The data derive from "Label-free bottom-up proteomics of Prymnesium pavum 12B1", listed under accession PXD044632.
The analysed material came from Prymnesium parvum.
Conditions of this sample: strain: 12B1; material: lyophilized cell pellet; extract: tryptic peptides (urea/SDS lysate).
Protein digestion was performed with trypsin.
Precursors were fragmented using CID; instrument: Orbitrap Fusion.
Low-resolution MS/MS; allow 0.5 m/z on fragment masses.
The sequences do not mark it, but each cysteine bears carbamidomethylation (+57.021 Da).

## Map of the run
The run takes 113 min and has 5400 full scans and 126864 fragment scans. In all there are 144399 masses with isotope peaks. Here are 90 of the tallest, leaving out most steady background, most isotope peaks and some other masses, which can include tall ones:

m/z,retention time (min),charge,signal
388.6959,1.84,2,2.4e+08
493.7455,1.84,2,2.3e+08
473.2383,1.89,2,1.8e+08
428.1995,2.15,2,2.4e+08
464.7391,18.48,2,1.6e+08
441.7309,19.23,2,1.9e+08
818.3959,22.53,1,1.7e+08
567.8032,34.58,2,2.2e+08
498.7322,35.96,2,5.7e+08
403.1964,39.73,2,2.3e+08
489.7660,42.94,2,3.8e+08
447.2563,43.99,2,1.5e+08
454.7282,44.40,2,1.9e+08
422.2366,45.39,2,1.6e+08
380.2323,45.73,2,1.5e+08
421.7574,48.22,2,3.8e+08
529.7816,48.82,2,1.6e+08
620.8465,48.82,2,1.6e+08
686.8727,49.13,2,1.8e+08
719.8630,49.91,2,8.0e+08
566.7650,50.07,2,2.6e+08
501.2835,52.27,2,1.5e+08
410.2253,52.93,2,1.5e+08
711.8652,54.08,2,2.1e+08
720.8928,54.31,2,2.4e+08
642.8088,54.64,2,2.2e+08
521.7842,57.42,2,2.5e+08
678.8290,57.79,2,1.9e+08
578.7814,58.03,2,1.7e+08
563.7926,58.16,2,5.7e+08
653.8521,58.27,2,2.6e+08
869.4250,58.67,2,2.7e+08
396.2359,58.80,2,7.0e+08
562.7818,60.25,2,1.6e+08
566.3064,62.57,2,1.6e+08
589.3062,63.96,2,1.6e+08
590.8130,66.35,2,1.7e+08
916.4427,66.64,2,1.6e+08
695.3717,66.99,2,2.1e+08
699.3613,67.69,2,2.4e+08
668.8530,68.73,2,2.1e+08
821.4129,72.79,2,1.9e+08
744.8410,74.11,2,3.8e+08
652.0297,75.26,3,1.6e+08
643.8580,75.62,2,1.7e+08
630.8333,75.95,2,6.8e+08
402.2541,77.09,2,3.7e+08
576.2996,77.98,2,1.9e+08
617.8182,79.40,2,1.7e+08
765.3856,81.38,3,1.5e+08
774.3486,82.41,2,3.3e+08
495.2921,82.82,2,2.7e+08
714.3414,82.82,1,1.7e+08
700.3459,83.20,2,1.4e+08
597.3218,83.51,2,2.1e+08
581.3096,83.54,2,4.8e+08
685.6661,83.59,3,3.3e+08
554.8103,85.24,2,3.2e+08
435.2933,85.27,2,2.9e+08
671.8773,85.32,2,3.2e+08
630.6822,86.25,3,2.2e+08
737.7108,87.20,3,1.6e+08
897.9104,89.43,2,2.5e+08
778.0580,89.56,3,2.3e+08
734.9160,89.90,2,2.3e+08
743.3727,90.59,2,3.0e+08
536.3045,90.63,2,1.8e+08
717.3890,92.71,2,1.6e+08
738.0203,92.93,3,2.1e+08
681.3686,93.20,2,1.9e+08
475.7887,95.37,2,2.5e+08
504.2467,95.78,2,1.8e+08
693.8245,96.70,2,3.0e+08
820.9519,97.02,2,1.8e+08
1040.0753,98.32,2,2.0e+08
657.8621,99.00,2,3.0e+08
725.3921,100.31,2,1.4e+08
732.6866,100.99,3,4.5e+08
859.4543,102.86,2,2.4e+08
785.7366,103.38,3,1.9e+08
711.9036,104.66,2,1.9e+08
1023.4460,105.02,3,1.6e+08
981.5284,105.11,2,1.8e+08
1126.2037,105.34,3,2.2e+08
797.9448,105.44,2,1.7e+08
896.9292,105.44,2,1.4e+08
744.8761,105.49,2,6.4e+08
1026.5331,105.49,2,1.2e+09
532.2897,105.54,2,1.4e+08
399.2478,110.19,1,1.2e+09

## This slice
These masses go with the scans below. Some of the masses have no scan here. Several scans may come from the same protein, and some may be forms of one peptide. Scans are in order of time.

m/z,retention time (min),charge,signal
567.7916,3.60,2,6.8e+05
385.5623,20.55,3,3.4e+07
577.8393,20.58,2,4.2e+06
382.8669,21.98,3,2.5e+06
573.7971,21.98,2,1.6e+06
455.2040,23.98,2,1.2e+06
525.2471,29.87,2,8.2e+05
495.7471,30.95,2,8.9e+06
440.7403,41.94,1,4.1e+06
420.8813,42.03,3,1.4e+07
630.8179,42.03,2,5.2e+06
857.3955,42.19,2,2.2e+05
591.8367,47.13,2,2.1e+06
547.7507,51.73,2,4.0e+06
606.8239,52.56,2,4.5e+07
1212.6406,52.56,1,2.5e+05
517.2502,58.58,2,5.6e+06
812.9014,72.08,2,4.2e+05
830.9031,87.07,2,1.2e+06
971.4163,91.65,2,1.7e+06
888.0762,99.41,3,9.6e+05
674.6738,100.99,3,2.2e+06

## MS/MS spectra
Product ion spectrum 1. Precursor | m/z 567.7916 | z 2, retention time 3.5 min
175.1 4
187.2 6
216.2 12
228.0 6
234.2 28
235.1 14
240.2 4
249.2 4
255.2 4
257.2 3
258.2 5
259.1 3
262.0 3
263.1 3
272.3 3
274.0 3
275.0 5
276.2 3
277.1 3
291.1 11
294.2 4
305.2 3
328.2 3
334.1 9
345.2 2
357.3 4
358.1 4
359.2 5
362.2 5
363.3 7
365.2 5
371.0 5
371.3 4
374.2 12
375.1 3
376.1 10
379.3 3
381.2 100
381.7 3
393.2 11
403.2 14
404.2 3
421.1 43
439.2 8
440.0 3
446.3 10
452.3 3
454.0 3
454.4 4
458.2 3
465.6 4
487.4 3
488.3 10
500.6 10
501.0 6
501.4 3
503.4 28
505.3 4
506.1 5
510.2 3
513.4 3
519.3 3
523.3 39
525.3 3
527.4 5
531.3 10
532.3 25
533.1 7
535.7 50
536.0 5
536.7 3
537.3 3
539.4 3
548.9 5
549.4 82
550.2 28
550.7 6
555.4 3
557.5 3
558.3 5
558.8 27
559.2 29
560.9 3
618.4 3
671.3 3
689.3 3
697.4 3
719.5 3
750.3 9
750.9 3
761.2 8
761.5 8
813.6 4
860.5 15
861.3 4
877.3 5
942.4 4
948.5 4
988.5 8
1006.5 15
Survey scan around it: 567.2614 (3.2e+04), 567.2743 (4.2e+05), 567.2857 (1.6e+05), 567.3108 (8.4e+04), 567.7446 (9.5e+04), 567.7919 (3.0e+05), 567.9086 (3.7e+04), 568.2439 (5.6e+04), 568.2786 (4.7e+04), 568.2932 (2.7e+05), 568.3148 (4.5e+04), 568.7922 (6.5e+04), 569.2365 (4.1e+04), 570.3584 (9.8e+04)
Suggested sequence: KEM[+15.9949]QVEVQK, probability 99%
Protein: V-type proton ATPase subunit E (AB1Y20_000141, A0AB34K799)
Fragment annotation: 374.2 [y3]; 503.4 [y4]; 439.2 [y7^2]; 1006.5 [y8]; 761.2 [b6]; 381.2 [b6^2]; 860.5 [b7]; 988.5 [b8]; 240.2 [b2-18]; 558.8 [precursor-18^2]; 375.1 [y3 isotope]; 861.3 [b7 isotope]

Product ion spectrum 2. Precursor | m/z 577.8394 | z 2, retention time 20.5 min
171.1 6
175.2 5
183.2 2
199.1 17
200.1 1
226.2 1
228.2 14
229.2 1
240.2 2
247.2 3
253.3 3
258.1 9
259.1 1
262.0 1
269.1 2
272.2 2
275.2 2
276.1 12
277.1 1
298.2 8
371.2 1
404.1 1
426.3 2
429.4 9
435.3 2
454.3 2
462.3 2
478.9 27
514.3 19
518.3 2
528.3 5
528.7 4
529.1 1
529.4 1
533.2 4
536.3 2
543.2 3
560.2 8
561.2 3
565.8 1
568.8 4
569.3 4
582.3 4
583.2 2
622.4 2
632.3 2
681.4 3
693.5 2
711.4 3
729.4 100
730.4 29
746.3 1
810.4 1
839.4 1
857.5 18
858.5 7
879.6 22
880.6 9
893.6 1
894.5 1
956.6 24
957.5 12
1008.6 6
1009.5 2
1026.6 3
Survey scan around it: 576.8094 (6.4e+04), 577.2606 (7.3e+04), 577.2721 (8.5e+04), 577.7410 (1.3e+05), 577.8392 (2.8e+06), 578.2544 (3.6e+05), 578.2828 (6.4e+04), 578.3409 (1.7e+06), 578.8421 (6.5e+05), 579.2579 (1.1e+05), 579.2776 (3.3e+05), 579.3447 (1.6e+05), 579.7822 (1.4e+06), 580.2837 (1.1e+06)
Suggested sequence: VVVKPVAGEEK, probability 99%
Protein: V-type proton ATPase subunit E (AB1Y20_000141, A0AB34K799)
Fragment annotation: 276.1 [y2]; 462.3 [y4]; 533.2 [y5]; 729.4 [y7]; 857.5 [y8]; 429.4 [y8^2]; 956.6 [y9]; 478.9 [y9^2]; 528.3 [y10^2]; 199.1 [b2]; 298.2 [b3]; 426.3 [b4]; 879.6 [b9]; 1008.6 [b10]; 711.4 [y7-18]; 171.1 [a2]; 258.1 [y2-18 or y5-18^2]; 568.8 [precursor-18^2]; 730.4 [y7 isotope]; 858.5 [y8 isotope]; 880.6 [b9 isotope]; 957.5 [y9 isotope]; 1009.5 [b10 isotope]

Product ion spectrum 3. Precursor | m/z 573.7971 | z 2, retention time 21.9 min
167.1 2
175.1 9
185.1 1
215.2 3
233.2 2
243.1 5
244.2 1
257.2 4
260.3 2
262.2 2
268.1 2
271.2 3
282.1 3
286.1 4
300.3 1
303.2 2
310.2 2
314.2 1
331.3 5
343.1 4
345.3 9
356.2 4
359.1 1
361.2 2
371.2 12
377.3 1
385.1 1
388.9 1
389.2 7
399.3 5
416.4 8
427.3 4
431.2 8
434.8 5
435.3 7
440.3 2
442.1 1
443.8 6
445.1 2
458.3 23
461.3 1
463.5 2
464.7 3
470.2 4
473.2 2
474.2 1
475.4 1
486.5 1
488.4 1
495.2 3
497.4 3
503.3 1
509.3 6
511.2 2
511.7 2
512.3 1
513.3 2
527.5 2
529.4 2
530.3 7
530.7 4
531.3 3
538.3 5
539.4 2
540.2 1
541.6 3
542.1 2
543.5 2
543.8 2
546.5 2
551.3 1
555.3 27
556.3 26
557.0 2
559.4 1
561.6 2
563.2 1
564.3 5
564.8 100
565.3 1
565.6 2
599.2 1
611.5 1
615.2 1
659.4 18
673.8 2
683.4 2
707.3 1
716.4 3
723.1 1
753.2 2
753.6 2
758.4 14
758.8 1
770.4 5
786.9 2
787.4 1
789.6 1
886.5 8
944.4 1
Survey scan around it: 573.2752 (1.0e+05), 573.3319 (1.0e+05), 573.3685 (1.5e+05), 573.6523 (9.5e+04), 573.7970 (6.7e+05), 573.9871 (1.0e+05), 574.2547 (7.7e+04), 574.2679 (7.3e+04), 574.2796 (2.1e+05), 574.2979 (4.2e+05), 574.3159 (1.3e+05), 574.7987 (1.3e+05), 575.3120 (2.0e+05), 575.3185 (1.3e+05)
Suggested sequence: EMQVEVQKR, probability 99%
Protein: V-type proton ATPase subunit E (AB1Y20_000141, A0AB34K799)
Fragment annotation: 175.1 [y1]; 431.2 [y3]; 530.3 [y4]; 659.4 [y5]; 758.4 [y6]; 886.5 [y7]; 443.8 [y7^2]; 509.3 [y8^2]; 389.2 [b3]; 716.4 [b6]; 286.1 [y2-17]; 243.1 [b2-18]; 371.2 [b3-18]; 470.2 [b4-18]; 564.8 [precursor-18^2]

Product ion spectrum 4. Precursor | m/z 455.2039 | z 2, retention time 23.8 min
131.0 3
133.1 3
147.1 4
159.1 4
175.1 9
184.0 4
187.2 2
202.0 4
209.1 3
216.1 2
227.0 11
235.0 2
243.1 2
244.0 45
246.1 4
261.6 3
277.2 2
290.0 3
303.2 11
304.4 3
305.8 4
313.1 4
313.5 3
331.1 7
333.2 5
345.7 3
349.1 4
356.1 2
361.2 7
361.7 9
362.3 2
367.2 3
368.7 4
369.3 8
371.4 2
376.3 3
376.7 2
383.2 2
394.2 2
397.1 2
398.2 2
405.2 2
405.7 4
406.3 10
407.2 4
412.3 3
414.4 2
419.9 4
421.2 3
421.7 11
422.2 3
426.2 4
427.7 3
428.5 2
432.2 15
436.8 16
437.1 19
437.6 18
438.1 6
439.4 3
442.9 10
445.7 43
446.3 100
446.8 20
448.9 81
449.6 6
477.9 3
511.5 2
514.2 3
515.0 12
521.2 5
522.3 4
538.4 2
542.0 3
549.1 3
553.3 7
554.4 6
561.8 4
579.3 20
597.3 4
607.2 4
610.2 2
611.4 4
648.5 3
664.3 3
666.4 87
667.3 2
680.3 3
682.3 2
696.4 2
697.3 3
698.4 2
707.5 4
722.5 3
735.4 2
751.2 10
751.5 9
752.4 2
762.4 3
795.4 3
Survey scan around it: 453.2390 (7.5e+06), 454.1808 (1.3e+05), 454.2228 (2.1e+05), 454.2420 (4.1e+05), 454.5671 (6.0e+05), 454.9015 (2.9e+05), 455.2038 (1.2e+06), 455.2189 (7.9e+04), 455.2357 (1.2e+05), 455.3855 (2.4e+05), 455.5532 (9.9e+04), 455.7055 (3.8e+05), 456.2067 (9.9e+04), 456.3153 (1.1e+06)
Suggested sequence: DQSFEGAR, probability 99%
Protein: Transmembrane 9 superfamily member (AB1Y20_002246, A0AB34JB75)
Fragment annotation: 175.1 [y1]; 432.2 [y4]; 579.3 [y5]; 666.4 [y6]; 244.0 [b2]; 331.1 [b3]; 607.2 [b5]; 664.3 [b6]; 735.4 [b7]; 227.0 [b2-17]; 313.1 [b3-18]; 216.1 [a2]; 303.2 [y3 or a3]; 446.3 [precursor-18^2]; 667.3 [y6 isotope]

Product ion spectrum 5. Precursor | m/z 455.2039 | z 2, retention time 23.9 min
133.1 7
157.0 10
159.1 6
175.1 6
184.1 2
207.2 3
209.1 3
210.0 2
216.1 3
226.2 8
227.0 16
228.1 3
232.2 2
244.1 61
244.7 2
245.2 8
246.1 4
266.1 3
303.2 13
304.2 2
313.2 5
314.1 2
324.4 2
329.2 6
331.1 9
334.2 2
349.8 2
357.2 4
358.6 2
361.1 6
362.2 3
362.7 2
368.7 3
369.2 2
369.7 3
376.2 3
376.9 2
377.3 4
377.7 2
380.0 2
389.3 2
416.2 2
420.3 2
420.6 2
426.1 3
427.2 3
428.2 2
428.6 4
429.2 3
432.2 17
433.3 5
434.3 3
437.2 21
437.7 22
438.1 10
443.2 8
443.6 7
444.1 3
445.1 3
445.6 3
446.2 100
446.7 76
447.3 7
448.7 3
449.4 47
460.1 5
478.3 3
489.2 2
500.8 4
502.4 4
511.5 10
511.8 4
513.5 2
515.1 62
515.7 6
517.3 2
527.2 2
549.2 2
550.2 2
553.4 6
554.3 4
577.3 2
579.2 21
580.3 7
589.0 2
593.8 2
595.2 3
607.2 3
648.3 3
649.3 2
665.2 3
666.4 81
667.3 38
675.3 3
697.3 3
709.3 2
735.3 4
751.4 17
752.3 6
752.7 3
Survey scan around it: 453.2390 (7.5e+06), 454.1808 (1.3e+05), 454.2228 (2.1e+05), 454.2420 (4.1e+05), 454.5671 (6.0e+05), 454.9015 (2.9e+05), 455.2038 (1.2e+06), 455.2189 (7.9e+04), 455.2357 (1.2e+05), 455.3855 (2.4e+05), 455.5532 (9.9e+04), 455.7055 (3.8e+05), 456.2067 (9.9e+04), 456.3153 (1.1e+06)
Same precursor as scan 4 and at about the same time. Shared peaks include that scan's b2, b3, b5, b7, y1, y4, y5 and y6.
Suggested sequence: DQSFEGAR, probability 99%
Protein: Transmembrane 9 superfamily member (AB1Y20_002246, A0AB34JB75)
Fragment annotation: 175.1 [y1]; 432.2 [y4]; 579.2 [y5]; 666.4 [y6]; 244.1 [b2]; 331.1 [b3]; 478.3 [b4]; 607.2 [b5]; 735.3 [b7]; 157.0 [y1-18]; 648.3 [y6-18]; 226.2 [b2-18]; 227.0 [b2-17]; 313.2 [b3-18]; 216.1 [a2]; 303.2 [y3 or a3]; 446.2 [precursor-18^2]; 433.3 [y4 isotope]; 580.3 [y5 isotope]; 667.3 [y6 isotope]

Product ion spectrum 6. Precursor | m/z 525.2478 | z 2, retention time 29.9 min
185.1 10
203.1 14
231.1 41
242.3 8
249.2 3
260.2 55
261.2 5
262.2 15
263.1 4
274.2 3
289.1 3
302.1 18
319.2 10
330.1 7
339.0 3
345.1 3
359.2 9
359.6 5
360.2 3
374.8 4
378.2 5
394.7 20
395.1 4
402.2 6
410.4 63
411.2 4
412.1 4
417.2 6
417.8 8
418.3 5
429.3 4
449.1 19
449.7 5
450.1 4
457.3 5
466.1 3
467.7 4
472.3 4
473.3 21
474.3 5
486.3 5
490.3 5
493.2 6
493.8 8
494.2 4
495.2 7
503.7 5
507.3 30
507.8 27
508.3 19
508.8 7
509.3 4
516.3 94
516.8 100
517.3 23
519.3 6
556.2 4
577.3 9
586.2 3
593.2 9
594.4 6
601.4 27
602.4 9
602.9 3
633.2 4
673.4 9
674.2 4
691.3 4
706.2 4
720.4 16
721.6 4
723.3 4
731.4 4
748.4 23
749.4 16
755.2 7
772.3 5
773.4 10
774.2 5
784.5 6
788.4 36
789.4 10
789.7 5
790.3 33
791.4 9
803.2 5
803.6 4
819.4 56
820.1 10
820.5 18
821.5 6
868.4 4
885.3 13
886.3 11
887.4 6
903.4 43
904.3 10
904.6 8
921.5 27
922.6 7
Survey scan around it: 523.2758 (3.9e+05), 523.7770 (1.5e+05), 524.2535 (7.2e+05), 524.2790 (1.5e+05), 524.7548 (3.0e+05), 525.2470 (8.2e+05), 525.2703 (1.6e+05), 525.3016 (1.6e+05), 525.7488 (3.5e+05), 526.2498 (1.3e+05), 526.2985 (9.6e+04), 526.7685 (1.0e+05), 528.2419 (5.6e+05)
Suggested sequence: DDAM[+15.9949]QNVLK, probability 99%
Protein: V-type proton ATPase subunit E (AB1Y20_000141, A0AB34K799)
Fragment annotation: 260.2 [y2]; 359.2 [y3]; 473.3 [y4]; 601.4 [y5]; 748.4 [y6]; 819.4 [y7]; 410.4 [y7^2]; 231.1 [b2]; 302.1 [b3]; 449.1 [b4]; 577.3 [b5]; 691.3 [b6]; 790.3 [b7]; 903.4 [b8]; 731.4 [y6-17]; 772.3 [b7-18]; 773.4 [b7-17]; 885.3 [b8-18]; 203.1 [a2]; 516.3 [precursor-18^2]; 474.3 [y4 isotope]; 602.4 [y5 isotope]; 774.2 [b7-17 isotope]; 791.4 [b7 isotope]; 904.3 [b8 isotope]

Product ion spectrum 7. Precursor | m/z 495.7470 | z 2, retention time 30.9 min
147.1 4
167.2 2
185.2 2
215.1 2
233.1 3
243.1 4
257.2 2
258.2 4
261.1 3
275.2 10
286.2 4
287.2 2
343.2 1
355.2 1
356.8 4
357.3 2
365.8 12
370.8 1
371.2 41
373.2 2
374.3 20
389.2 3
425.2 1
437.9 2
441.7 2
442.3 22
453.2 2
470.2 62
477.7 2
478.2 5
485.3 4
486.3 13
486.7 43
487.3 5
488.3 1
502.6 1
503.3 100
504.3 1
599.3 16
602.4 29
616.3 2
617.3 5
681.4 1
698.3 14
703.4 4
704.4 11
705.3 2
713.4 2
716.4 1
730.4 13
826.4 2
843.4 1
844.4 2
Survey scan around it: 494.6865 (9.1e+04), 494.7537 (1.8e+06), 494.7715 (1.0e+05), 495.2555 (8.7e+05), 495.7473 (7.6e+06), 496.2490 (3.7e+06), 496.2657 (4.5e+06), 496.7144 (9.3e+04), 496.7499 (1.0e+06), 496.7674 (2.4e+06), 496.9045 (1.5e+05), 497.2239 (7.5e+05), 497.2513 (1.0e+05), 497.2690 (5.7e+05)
Against scan 3, this peptide measures about 156.10 Da lighter. Recurring here: that scan's b3 and b6. Shifted by that mass: that scan's y3 to 275.2 (y2 here), y4 to 374.3 (y3 here), y5 to 503.3 (y4 here), y6 to 602.4 (y5 here), y7 to 730.4 (y6 here).
Suggested sequence: EMQVEVQK, probability 99%
Protein: V-type proton ATPase subunit E (AB1Y20_000141, A0AB34K799)
Fragment annotation: 147.1 [y1]; 275.2 [y2]; 374.3 [y3]; 503.3 [y4]; 602.4 [y5]; 730.4 [y6]; 365.8 [y6^2]; 261.1 [b2]; 389.2 [b3]; 617.3 [b5]; 716.4 [b6]; 844.4 [b7]; 257.2 [y2-18]; 258.2 [y2-17]; 485.3 [y4-18]; 486.3 [y4-17]; 713.4 [y6-17]; 243.1 [b2-18]; 371.2 [b3-18]; 470.2 [b4-18]; 599.3 [b5-18]; 698.3 [b6-18]; 826.4 [b7-18]; 233.1 [a2]; 486.7 [precursor-18^2]; 504.3 [y4 isotope]

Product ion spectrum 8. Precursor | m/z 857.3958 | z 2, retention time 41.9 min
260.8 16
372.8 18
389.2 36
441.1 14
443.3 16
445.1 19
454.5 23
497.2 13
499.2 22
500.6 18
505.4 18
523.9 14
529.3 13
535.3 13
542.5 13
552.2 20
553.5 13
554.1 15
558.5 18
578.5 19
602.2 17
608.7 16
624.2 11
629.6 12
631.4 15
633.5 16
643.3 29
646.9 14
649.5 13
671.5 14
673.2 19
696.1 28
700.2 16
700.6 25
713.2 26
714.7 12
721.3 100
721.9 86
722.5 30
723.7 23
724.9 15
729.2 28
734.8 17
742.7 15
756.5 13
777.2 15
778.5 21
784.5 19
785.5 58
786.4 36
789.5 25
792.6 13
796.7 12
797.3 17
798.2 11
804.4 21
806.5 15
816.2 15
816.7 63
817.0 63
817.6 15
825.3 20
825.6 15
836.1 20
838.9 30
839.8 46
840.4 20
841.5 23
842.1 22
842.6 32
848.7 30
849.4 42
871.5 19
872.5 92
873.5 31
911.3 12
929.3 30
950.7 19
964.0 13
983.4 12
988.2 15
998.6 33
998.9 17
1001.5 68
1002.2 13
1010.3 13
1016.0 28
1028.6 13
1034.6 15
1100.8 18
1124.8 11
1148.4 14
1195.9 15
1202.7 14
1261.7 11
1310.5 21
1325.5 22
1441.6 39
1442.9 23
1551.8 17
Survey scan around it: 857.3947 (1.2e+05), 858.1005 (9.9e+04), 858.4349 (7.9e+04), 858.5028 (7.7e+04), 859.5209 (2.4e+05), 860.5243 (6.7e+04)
Suggested sequence: SGQPEDVESPEAVQGGK, probability 99%
Protein: phosphoinositide 5-phosphatase (AB1Y20_018144, A0AB34JMU7)
Fragment annotation: 389.2 [y4]; 785.5 [y8]; 872.5 [y9]; 1001.5 [y10]; 1100.8 [y11]; 1441.6 [y14]; 721.3 [y14^2]; 499.2 [b5]; 713.2 [b7]; 842.6 [b8]; 929.3 [b9]; 1325.5 [b13]; 825.3 [b8-17]; 911.3 [b9-18]; 848.7 [precursor-18^2]; 786.4 [y8 isotope]; 873.5 [y9 isotope]

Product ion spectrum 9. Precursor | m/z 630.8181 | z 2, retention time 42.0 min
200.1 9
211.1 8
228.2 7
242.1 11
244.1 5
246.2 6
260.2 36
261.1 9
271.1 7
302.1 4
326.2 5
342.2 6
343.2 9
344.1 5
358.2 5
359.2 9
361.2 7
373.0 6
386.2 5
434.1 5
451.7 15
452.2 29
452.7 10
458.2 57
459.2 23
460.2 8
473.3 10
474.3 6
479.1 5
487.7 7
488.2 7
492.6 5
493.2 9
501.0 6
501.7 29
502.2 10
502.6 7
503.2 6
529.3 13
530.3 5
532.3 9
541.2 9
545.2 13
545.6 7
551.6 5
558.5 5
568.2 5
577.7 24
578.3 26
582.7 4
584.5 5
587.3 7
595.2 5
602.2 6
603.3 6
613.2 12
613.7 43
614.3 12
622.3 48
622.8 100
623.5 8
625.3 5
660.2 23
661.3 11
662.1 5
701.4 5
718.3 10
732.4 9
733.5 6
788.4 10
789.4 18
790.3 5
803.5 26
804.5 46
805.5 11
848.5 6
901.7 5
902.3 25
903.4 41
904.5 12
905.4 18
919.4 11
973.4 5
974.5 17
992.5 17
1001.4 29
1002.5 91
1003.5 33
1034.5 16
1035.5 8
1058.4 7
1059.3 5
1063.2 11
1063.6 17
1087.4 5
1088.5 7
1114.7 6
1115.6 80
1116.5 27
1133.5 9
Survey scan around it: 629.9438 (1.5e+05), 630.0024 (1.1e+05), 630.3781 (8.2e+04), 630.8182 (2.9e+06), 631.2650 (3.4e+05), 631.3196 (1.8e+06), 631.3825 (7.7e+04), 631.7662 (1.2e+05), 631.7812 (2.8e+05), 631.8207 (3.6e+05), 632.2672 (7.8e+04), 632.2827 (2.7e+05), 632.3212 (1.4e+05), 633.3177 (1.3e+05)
Compared with scan 6, the neutral mass is about 211.14 Da heavier. Shared peaks include scan 6's y2, y3 and y4. Shifted by that mass: scan 6's b4 to 660.2 (b6 here), b5 to 788.4 (b7 here), b6 to 902.3 (b8 here), b7 to 1001.4 (b9 here).
Suggested sequence: ARDDAMQNVLK, probability 99%
Protein: V-type proton ATPase subunit E (AB1Y20_000141, A0AB34K799)
Fragment annotation: 260.2 [y2]; 359.2 [y3]; 473.3 [y4]; 732.4 [y6]; 803.5 [y7]; 228.2 [b2]; 343.2 [b3]; 458.2 [b4]; 529.3 [b5]; 660.2 [b6]; 788.4 [b7]; 902.3 [b8]; 1001.4 [b9]; 242.1 [y2-18]; 342.2 [y3-17]; 211.1 [b2-17]; 326.2 [b3-17]; 200.1 [a2]; 973.4 [a9]; 622.3 [precursor-18^2]; 459.2 [b4 isotope]; 530.3 [b5 isotope]; 661.3 [b6 isotope]

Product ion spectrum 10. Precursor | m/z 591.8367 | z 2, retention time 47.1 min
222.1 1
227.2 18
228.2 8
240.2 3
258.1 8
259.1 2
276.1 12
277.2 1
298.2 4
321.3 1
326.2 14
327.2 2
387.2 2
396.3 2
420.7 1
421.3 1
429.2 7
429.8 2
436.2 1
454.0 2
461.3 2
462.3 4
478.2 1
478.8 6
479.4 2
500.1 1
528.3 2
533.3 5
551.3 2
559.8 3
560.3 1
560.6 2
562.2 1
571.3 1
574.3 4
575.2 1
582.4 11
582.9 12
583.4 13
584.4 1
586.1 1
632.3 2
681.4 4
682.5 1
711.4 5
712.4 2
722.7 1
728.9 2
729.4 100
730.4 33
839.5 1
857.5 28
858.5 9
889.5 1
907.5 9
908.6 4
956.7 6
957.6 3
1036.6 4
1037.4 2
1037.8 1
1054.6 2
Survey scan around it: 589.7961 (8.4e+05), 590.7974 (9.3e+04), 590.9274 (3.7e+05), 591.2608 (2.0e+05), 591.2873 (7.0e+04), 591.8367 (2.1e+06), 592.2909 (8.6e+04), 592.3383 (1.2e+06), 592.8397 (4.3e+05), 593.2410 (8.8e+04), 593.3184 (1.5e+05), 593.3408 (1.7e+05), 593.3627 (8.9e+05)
Compared with scan 2, this peptide measures about 27.99 Da heavier. Recurring here: scan 2's y2, y4, y7, y8, y8^2, y9, y9^2 and y10^2. Moved by the same mass: that scan's b2 to 227.2, b3 to 326.2, b9 to 907.5, b10 to 1036.6.
Suggested sequence: [+27.9949]-VVVKPVAGEEK, probability 90%
Protein: V-type proton ATPase subunit E (AB1Y20_000141, A0AB34K799)
Fragment annotation: 276.1 [y2]; 462.3 [y4]; 729.4 [y7]; 857.5 [y8]; 429.2 [y8^2]; 956.7 [y9]; 478.8 [y9^2]; 528.3 [y10^2]; 227.2 [b2]; 326.2 [b3]; 907.5 [b9]; 1036.6 [b10]; 711.4 [y7-18]; 298.2 [a3]; 258.1 [y2-18 or y5-18^2]; 582.9 [precursor-18^2]; 730.4 [y7 isotope]; 858.5 [y8 isotope]; 908.6 [b9 isotope]; 957.6 [y9 isotope]; 1037.4 [b10 isotope]

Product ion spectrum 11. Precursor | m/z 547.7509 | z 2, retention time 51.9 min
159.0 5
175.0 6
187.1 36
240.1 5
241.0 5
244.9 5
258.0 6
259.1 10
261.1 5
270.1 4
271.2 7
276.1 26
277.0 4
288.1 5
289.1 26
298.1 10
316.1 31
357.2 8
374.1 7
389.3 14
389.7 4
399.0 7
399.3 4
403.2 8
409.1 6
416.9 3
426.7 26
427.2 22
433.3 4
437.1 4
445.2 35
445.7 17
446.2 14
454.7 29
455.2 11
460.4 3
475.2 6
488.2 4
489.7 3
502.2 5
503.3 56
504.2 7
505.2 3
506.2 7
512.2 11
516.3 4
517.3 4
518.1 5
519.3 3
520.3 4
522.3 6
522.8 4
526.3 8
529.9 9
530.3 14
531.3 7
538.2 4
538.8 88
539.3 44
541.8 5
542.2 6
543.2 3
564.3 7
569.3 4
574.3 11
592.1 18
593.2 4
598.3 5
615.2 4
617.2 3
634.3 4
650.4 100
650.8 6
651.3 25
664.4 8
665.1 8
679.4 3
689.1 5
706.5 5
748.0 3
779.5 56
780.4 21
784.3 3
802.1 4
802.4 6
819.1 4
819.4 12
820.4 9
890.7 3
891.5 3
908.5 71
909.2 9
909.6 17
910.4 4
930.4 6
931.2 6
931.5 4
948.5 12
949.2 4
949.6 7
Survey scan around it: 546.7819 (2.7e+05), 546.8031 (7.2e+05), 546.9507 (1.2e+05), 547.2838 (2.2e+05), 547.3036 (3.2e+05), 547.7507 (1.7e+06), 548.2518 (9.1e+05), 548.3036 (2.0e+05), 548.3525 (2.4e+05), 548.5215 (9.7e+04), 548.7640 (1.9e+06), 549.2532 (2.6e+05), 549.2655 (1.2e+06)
Suggested sequence: ADEEFNIEK, probability 99%
Protein: V-type proton ATPase subunit E (AB1Y20_000141, A0AB34K799)
Fragment annotation: 276.1 [y2]; 389.3 [y3]; 503.3 [y4]; 650.4 [y5]; 779.5 [y6]; 908.5 [y7]; 454.7 [y7^2]; 187.1 [b2]; 316.1 [b3]; 445.2 [b4]; 592.1 [b5]; 819.4 [b7]; 948.5 [b8]; 259.1 [y2-17]; 298.1 [b3-18]; 427.2 [b4-18]; 574.3 [b5-18]; 802.4 [b7-17]; 930.4 [b8-18]; 159.0 [a2]; 288.1 [a3]; 564.3 [a5]; 538.8 [precursor-18^2]; 504.2 [y4 isotope]; 593.2 [b5 isotope]; 780.4 [y6 isotope]

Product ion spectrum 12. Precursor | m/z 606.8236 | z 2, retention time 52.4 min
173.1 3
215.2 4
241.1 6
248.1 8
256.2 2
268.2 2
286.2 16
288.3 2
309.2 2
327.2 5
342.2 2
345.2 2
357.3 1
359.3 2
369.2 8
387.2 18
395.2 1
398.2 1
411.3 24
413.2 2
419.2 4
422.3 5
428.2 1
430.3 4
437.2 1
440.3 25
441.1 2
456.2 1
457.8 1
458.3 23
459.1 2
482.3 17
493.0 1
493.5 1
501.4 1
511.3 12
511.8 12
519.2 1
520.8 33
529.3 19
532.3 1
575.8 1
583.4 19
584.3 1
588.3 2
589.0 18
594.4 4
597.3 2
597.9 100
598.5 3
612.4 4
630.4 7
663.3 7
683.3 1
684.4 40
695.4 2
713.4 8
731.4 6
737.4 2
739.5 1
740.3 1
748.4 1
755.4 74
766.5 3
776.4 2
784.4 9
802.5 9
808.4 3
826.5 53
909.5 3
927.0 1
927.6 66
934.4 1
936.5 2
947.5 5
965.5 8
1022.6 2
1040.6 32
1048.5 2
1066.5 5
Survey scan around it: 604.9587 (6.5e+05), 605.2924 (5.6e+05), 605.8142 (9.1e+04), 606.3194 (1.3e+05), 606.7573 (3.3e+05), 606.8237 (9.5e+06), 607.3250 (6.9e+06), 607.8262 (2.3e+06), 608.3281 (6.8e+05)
Suggested sequence: TALTAATTAYTK, probability 99%
Protein: V-type proton ATPase subunit E (AB1Y20_000141, A0AB34K799)
Fragment annotation: 248.1 [y2]; 411.3 [y3]; 482.3 [y4]; 583.4 [y5]; 684.4 [y6]; 755.4 [y7]; 826.5 [y8]; 927.6 [y9]; 1040.6 [y10]; 520.8 [y10^2]; 173.1 [b2]; 286.2 [b3]; 387.2 [b4]; 458.3 [b5]; 529.3 [b6]; 630.4 [b7]; 731.4 [b8]; 802.5 [b9]; 965.5 [b10]; 1066.5 [b11]; 737.4 [y7-18]; 808.4 [y8-18]; 909.5 [y9-18]; 511.8 [y10-18^2]; 369.2 [b4-18]; 440.3 [b5-18]; 511.3 [b6-18]; 612.4 [b7-18]; 713.4 [b8-18]; 784.4 [b9-18]; 947.5 [b10-18]; 359.3 [a4]; 430.3 [a5]; 597.9 [precursor-18^2]; 441.1 [b5-18 isotope]; 459.1 [b5 isotope]; 584.3 [y5 isotope]

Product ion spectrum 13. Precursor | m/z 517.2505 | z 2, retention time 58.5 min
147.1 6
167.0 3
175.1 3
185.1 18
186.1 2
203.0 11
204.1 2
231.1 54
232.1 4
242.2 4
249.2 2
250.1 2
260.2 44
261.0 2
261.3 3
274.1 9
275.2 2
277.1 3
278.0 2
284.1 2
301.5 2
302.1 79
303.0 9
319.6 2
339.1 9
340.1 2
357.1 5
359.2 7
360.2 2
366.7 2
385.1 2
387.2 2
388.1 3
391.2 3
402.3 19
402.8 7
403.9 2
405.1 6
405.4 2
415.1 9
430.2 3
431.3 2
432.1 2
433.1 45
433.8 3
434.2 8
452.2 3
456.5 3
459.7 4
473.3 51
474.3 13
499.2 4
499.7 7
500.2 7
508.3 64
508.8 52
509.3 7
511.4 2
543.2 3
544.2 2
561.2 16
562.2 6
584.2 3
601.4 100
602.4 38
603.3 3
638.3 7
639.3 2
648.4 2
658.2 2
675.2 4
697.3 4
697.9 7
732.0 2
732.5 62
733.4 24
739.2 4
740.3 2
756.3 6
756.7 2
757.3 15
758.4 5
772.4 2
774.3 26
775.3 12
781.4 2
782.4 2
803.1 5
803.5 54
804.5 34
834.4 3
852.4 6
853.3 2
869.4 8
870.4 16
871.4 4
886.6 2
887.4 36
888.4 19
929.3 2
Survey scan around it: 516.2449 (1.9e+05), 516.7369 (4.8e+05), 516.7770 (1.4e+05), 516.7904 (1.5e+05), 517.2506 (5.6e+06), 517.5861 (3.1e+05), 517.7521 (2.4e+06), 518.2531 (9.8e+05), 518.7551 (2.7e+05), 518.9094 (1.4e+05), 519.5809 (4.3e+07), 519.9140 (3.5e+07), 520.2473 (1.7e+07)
Against scan 6, this peptide measures about 15.99 Da lighter. Shared peaks include that scan's b2, b3, y2, y3, y4 and y5. Moved by the same mass: scan 6's b4 to 433.1, b5 to 561.2, b6 to 675.2, b7 to 774.3, b8 to 887.4.
Suggested sequence: DDAMQNVLK, probability 99%
Protein: V-type proton ATPase subunit E (AB1Y20_000141, A0AB34K799)
Fragment annotation: 147.1 [y1]; 260.2 [y2]; 359.2 [y3]; 473.3 [y4]; 601.4 [y5]; 732.5 [y6]; 803.5 [y7]; 402.3 [y7^2]; 231.1 [b2]; 302.1 [b3]; 433.1 [b4]; 561.2 [b5]; 675.2 [b6]; 774.3 [b7]; 887.4 [b8]; 242.2 [y2-18]; 415.1 [b4-18]; 543.2 [b5-18]; 756.3 [b7-18]; 757.3 [b7-17]; 869.4 [b8-18]; 870.4 [b8-17]; 203.0 [a2]; 274.1 [a3]; 508.3 [precursor-18^2]; 360.2 [y3 isotope]; 474.3 [y4 isotope]; 562.2 [b5 isotope]; 602.4 [y5 isotope]; 733.4 [y6 isotope]; 758.4 [b7-17 isotope]; 775.3 [b7 isotope]; 804.5 [y7 isotope]; 871.4 [b8-17 isotope]; 888.4 [b8 isotope]

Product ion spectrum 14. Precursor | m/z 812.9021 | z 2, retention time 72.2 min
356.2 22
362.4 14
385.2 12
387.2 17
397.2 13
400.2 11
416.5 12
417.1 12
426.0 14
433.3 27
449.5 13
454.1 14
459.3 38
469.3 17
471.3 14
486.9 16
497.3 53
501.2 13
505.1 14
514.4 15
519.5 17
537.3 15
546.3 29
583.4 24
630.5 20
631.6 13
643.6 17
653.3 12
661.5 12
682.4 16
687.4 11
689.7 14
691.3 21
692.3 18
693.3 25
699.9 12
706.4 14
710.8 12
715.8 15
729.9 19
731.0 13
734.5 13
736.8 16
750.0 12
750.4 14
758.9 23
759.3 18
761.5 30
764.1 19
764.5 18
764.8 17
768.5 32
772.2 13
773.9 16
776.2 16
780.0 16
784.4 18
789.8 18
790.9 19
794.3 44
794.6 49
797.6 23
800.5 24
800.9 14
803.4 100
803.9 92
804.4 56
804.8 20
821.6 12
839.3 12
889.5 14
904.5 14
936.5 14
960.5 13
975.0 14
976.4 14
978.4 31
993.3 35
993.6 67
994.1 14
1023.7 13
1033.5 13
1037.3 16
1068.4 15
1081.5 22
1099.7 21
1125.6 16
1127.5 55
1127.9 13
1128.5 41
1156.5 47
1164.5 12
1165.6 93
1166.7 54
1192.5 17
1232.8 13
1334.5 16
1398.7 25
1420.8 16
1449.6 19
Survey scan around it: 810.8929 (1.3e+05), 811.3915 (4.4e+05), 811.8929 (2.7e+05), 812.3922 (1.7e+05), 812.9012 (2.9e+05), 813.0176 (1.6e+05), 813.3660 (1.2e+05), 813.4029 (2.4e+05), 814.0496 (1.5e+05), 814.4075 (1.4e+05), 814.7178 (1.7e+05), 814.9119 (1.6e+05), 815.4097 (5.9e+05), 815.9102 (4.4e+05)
Suggested sequence: LIELYGDGATSADATK, probability 99%
Protein: Small ribosomal subunit protein uS10 domain-containing protein (AB1Y20_023353, A0AB34JG46)
Fragment annotation: 505.1 [y5]; 693.3 [y7]; 764.5 [y8]; 936.5 [y10]; 993.6 [y11]; 497.3 [y11^2]; 1156.5 [y12]; 1398.7 [y14]; 699.9 [y14^2]; 356.2 [b3]; 469.3 [b4]; 1033.5 [b10]; 417.1 [y4-17]; 803.9 [precursor-18^2]

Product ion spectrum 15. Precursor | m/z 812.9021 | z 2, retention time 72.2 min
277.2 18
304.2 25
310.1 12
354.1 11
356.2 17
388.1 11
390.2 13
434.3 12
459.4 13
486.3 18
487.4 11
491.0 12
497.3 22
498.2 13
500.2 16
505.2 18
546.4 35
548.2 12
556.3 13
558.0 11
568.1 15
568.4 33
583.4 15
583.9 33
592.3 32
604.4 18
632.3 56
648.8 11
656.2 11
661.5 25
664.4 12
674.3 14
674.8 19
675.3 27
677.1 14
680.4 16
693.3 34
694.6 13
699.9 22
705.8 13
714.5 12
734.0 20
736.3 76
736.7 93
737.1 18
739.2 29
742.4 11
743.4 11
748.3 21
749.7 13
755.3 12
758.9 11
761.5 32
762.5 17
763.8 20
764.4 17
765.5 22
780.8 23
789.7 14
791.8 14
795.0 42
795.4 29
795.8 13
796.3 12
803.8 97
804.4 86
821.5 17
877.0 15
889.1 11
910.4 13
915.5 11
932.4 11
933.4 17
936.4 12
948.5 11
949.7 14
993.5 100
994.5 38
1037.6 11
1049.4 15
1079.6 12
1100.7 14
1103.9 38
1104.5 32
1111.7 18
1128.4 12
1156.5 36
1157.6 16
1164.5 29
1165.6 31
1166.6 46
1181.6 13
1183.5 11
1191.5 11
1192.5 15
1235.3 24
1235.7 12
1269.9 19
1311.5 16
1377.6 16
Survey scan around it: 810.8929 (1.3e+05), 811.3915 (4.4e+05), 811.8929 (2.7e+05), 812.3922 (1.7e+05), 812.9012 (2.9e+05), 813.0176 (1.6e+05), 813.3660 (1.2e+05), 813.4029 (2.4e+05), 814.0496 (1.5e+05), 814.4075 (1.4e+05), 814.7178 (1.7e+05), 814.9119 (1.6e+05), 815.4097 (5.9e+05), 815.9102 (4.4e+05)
The same precursor as scan 14 and at about the same time. Shared peaks include scan 14's y5, y7, y8, y10, y11, y11^2, y12 and y14^2.
Suggested sequence: LIELYGDGATSADATK, probability 99%
Protein: Small ribosomal subunit protein uS10 domain-containing protein (AB1Y20_023353, A0AB34JG46)
Fragment annotation: 434.3 [y4]; 505.2 [y5]; 592.3 [y6]; 693.3 [y7]; 764.4 [y8]; 821.5 [y9]; 936.4 [y10]; 993.5 [y11]; 497.3 [y11^2]; 1156.5 [y12]; 699.9 [y14^2]; 356.2 [b3]; 632.3 [b5]; 932.4 [b9]; 1377.6 [b14]; 675.3 [y7-18]; 604.4 [a5]; 661.5 [a6]; 803.8 [precursor-18^2]; 994.5 [y11 isotope]; 1157.6 [y12 isotope]

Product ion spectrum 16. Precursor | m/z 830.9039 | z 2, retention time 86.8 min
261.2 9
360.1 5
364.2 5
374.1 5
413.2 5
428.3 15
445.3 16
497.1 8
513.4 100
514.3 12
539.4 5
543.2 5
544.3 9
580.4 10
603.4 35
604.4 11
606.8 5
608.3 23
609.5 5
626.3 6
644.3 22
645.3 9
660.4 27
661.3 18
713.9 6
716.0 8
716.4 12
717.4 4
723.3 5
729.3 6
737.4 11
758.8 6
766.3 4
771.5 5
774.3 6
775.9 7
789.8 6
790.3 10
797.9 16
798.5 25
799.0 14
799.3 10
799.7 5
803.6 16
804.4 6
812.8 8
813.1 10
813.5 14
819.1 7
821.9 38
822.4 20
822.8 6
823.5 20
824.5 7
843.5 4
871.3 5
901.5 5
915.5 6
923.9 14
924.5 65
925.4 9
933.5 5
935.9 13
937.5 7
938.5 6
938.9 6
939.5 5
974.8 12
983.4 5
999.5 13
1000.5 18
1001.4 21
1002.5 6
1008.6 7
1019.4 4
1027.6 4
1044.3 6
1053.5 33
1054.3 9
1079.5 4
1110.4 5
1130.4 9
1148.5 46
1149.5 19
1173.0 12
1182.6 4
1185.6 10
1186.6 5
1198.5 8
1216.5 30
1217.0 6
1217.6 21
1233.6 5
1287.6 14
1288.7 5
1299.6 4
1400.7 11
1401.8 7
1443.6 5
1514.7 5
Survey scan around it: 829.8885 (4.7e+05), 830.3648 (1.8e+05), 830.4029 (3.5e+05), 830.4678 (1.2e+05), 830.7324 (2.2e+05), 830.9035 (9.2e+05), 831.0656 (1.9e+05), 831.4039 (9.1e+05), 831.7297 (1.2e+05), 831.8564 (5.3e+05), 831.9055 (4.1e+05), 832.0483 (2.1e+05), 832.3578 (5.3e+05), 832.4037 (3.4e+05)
Suggested sequence: LM[+15.9949]LAYETYM[+15.9949]PQLR, probability 99%
Protein: V-type proton ATPase subunit E (AB1Y20_000141, A0AB34K799)
Fragment annotation: 513.4 [y4]; 660.4 [y5]; 823.5 [y6]; 924.5 [y7]; 1053.5 [y8]; 1216.5 [y9]; 1287.6 [y10]; 644.3 [y10^2]; 1400.7 [y11]; 261.2 [b2]; 374.1 [b3]; 445.3 [b4]; 608.3 [b5]; 737.4 [b6]; 1001.4 [b8]; 1148.5 [b9]; 1198.5 [y9-18]; 983.4 [b8-18]; 580.4 [a5]; 821.9 [precursor-18^2]; 514.3 [y4 isotope]; 609.5 [b5 isotope]; 824.5 [y6 isotope]; 925.4 [y7 isotope]; 1002.5 [b8 isotope]; 1149.5 [b9 isotope]; 1288.7 [y10 isotope]; 1401.8 [y11 isotope]

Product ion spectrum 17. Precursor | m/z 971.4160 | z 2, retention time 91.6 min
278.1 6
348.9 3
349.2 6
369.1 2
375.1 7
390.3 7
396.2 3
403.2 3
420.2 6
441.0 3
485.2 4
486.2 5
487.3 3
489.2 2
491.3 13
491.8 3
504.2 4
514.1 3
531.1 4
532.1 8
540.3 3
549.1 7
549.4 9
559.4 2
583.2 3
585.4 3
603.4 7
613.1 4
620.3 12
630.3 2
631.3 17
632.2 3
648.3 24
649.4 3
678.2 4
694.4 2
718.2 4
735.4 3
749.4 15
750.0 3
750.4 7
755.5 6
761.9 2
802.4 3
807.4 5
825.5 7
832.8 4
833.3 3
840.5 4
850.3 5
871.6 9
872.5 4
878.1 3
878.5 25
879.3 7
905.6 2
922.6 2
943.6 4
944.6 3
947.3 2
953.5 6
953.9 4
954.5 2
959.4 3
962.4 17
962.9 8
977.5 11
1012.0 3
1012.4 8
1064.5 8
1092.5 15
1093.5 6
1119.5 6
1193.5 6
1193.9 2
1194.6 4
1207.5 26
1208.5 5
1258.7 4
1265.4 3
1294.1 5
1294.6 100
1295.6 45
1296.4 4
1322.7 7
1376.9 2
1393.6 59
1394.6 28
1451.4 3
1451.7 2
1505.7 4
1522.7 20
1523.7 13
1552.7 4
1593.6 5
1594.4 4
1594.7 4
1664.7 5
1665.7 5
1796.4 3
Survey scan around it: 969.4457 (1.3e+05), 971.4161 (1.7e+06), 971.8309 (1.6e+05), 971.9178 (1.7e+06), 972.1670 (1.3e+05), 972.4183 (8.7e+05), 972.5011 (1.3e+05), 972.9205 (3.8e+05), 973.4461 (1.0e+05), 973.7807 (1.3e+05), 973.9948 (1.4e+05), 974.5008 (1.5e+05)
Suggested sequence: YNAAEVSDDVEEETGWK, probability 99%
Protein: Transmembrane 9 superfamily member (AB1Y20_002246, A0AB34JB75)
Fragment annotation: 390.3 [y3]; 491.3 [y4]; 620.3 [y5]; 749.4 [y6]; 878.5 [y7]; 977.5 [y8]; 489.2 [y8^2]; 1092.5 [y9]; 1207.5 [y10]; 1294.6 [y11]; 1393.6 [y12]; 1522.7 [y13]; 761.9 [y13^2]; 1664.7 [y15]; 278.1 [b2]; 349.2 [b3]; 420.2 [b4]; 549.4 [b5]; 648.3 [b6]; 735.4 [b7]; 850.3 [b8]; 1064.5 [b10]; 1193.5 [b11]; 1322.7 [b12]; 1451.7 [b13]; 1552.7 [b14]; 603.4 [y5-17]; 959.4 [y8-18]; 1505.7 [y13-17]; 403.2 [b4-17]; 532.1 [b5-17]; 630.3 [b6-18]; 631.3 [b6-17]; 718.2 [b7-17]; 833.3 [b8-17]; 962.4 [precursor-18^2]; 632.2 [b6-17 isotope]; 649.4 [b6 isotope]; 879.3 [y7 isotope]; 1093.5 [y9 isotope]; 1208.5 [y10 isotope]; 1295.6 [y11 isotope]; 1394.6 [y12 isotope]; 1523.7 [y13 isotope]; 1665.7 [y15 isotope]

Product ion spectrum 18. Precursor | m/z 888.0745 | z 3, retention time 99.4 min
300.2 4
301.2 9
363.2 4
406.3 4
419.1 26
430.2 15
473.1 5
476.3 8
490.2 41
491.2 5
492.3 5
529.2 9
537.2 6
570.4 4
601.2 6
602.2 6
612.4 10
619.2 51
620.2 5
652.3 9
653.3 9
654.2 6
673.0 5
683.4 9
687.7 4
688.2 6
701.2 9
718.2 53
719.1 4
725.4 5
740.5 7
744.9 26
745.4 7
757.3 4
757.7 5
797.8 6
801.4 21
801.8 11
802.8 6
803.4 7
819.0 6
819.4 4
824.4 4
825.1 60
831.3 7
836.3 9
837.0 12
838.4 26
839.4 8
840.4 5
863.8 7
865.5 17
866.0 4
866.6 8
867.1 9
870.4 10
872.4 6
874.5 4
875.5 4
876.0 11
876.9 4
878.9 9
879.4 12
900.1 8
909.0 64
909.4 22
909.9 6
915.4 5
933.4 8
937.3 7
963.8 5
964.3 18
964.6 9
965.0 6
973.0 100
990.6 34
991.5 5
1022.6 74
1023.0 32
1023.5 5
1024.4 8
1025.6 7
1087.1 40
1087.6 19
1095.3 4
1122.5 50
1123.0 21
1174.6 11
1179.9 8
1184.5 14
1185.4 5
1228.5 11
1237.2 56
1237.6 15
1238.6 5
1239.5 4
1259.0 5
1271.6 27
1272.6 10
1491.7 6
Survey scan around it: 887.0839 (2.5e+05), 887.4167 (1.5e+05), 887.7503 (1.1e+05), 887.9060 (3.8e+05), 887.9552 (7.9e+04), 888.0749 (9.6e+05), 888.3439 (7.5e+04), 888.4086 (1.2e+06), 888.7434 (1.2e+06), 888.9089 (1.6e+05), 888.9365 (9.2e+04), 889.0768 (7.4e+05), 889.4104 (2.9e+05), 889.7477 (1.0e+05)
Suggested sequence: [+42.0106]-M[+15.9949]NDAEVQSQINQM[+15.9949]VQFIHQEAK, probability 99%
Protein: V-type proton ATPase subunit E (AB1Y20_000141, A0AB34K799)
Fragment annotation: 612.4 [y5]; 725.4 [y6]; 872.4 [y7]; 687.7 [y11^2]; 744.9 [y12^2]; 801.4 [y13^2]; 865.5 [y14^2]; 909.0 [y15^2]; 973.0 [y16^2]; 1022.6 [y17^2]; 1087.1 [y18^2]; 1122.5 [y19^2]; 1237.2 [y21^2]; 825.1 [y21^3]; 419.1 [b3]; 490.2 [b4]; 619.2 [b5]; 718.2 [b6]; 933.4 [b8]; 1174.6 [b10]; 900.1 [y15-18^2]; 473.1 [b4-17]; 601.2 [b5-18]; 701.2 [b6-17]; 915.4 [b8-18]; 491.2 [b4 isotope]; 620.2 [b5 isotope]; 719.1 [b6 isotope]

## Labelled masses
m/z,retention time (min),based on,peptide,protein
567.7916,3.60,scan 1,KEM[+15.9949]QVEVQK,V-type proton ATPase subunit E (A0AB34K799)
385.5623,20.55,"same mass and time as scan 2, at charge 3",VVVKPVAGEEK,V-type proton ATPase subunit E (A0AB34K799)
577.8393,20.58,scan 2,VVVKPVAGEEK,V-type proton ATPase subunit E (A0AB34K799)
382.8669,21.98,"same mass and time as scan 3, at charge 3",EMQVEVQKR,V-type proton ATPase subunit E (A0AB34K799)
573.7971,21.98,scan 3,EMQVEVQKR,V-type proton ATPase subunit E (A0AB34K799)
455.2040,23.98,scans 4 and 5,DQSFEGAR,Transmembrane 9 superfamily member (A0AB34JB75)
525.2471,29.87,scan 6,DDAM[+15.9949]QNVLK,V-type proton ATPase subunit E (A0AB34K799)
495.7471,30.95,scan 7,EMQVEVQK,V-type proton ATPase subunit E (A0AB34K799)
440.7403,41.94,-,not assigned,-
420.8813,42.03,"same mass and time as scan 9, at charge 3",ARDDAMQNVLK,V-type proton ATPase subunit E (A0AB34K799)
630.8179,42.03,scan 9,ARDDAMQNVLK,V-type proton ATPase subunit E (A0AB34K799)
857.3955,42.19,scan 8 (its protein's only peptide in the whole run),SGQPEDVESPEAVQGGK,phosphoinositide 5-phosphatase (A0AB34JMU7) (rests on one peptide)
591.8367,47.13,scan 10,[+27.9949]-VVVKPVAGEEK,V-type proton ATPase subunit E (A0AB34K799)
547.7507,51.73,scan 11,ADEEFNIEK,V-type proton ATPase subunit E (A0AB34K799)
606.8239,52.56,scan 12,TALTAATTAYTK,V-type proton ATPase subunit E (A0AB34K799)
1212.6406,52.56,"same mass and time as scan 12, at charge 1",TALTAATTAYTK,V-type proton ATPase subunit E (A0AB34K799)
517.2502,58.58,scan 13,DDAMQNVLK,V-type proton ATPase subunit E (A0AB34K799)
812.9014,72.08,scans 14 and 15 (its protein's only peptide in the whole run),LIELYGDGATSADATK,Small ribosomal subunit protein uS10 domain-containing protein (A0AB34JG46) (rests on one peptide)
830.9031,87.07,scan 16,LM[+15.9949]LAYETYM[+15.9949]PQLR,V-type proton ATPase subunit E (A0AB34K799)
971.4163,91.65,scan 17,YNAAEVSDDVEEETGWK,Transmembrane 9 superfamily member (A0AB34JB75)
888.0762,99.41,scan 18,[+42.0106]-M[+15.9949]NDAEVQSQINQM[+15.9949]VQFIHQEAK,V-type proton ATPase subunit E (A0AB34K799)
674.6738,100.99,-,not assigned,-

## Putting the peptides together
- Scans 1, 2, 3, 6, 7, 9, 10, 11, 12, 13, 16 and 18: 10 peptides of V-type proton ATPase subunit E (AB1Y20_000141, A0AB34K799). These scans cover residues 1-22, 32-40, 58-67, 84-94, 129-139, 143-154 and 203-215 of its 220 residues.
- Scans 4, 5 and 17: 2 peptides of Transmembrane 9 superfamily member (AB1Y20_002246, A0AB34JB75). These scans cover residues 196-203 and 315-331 of its 645 residues.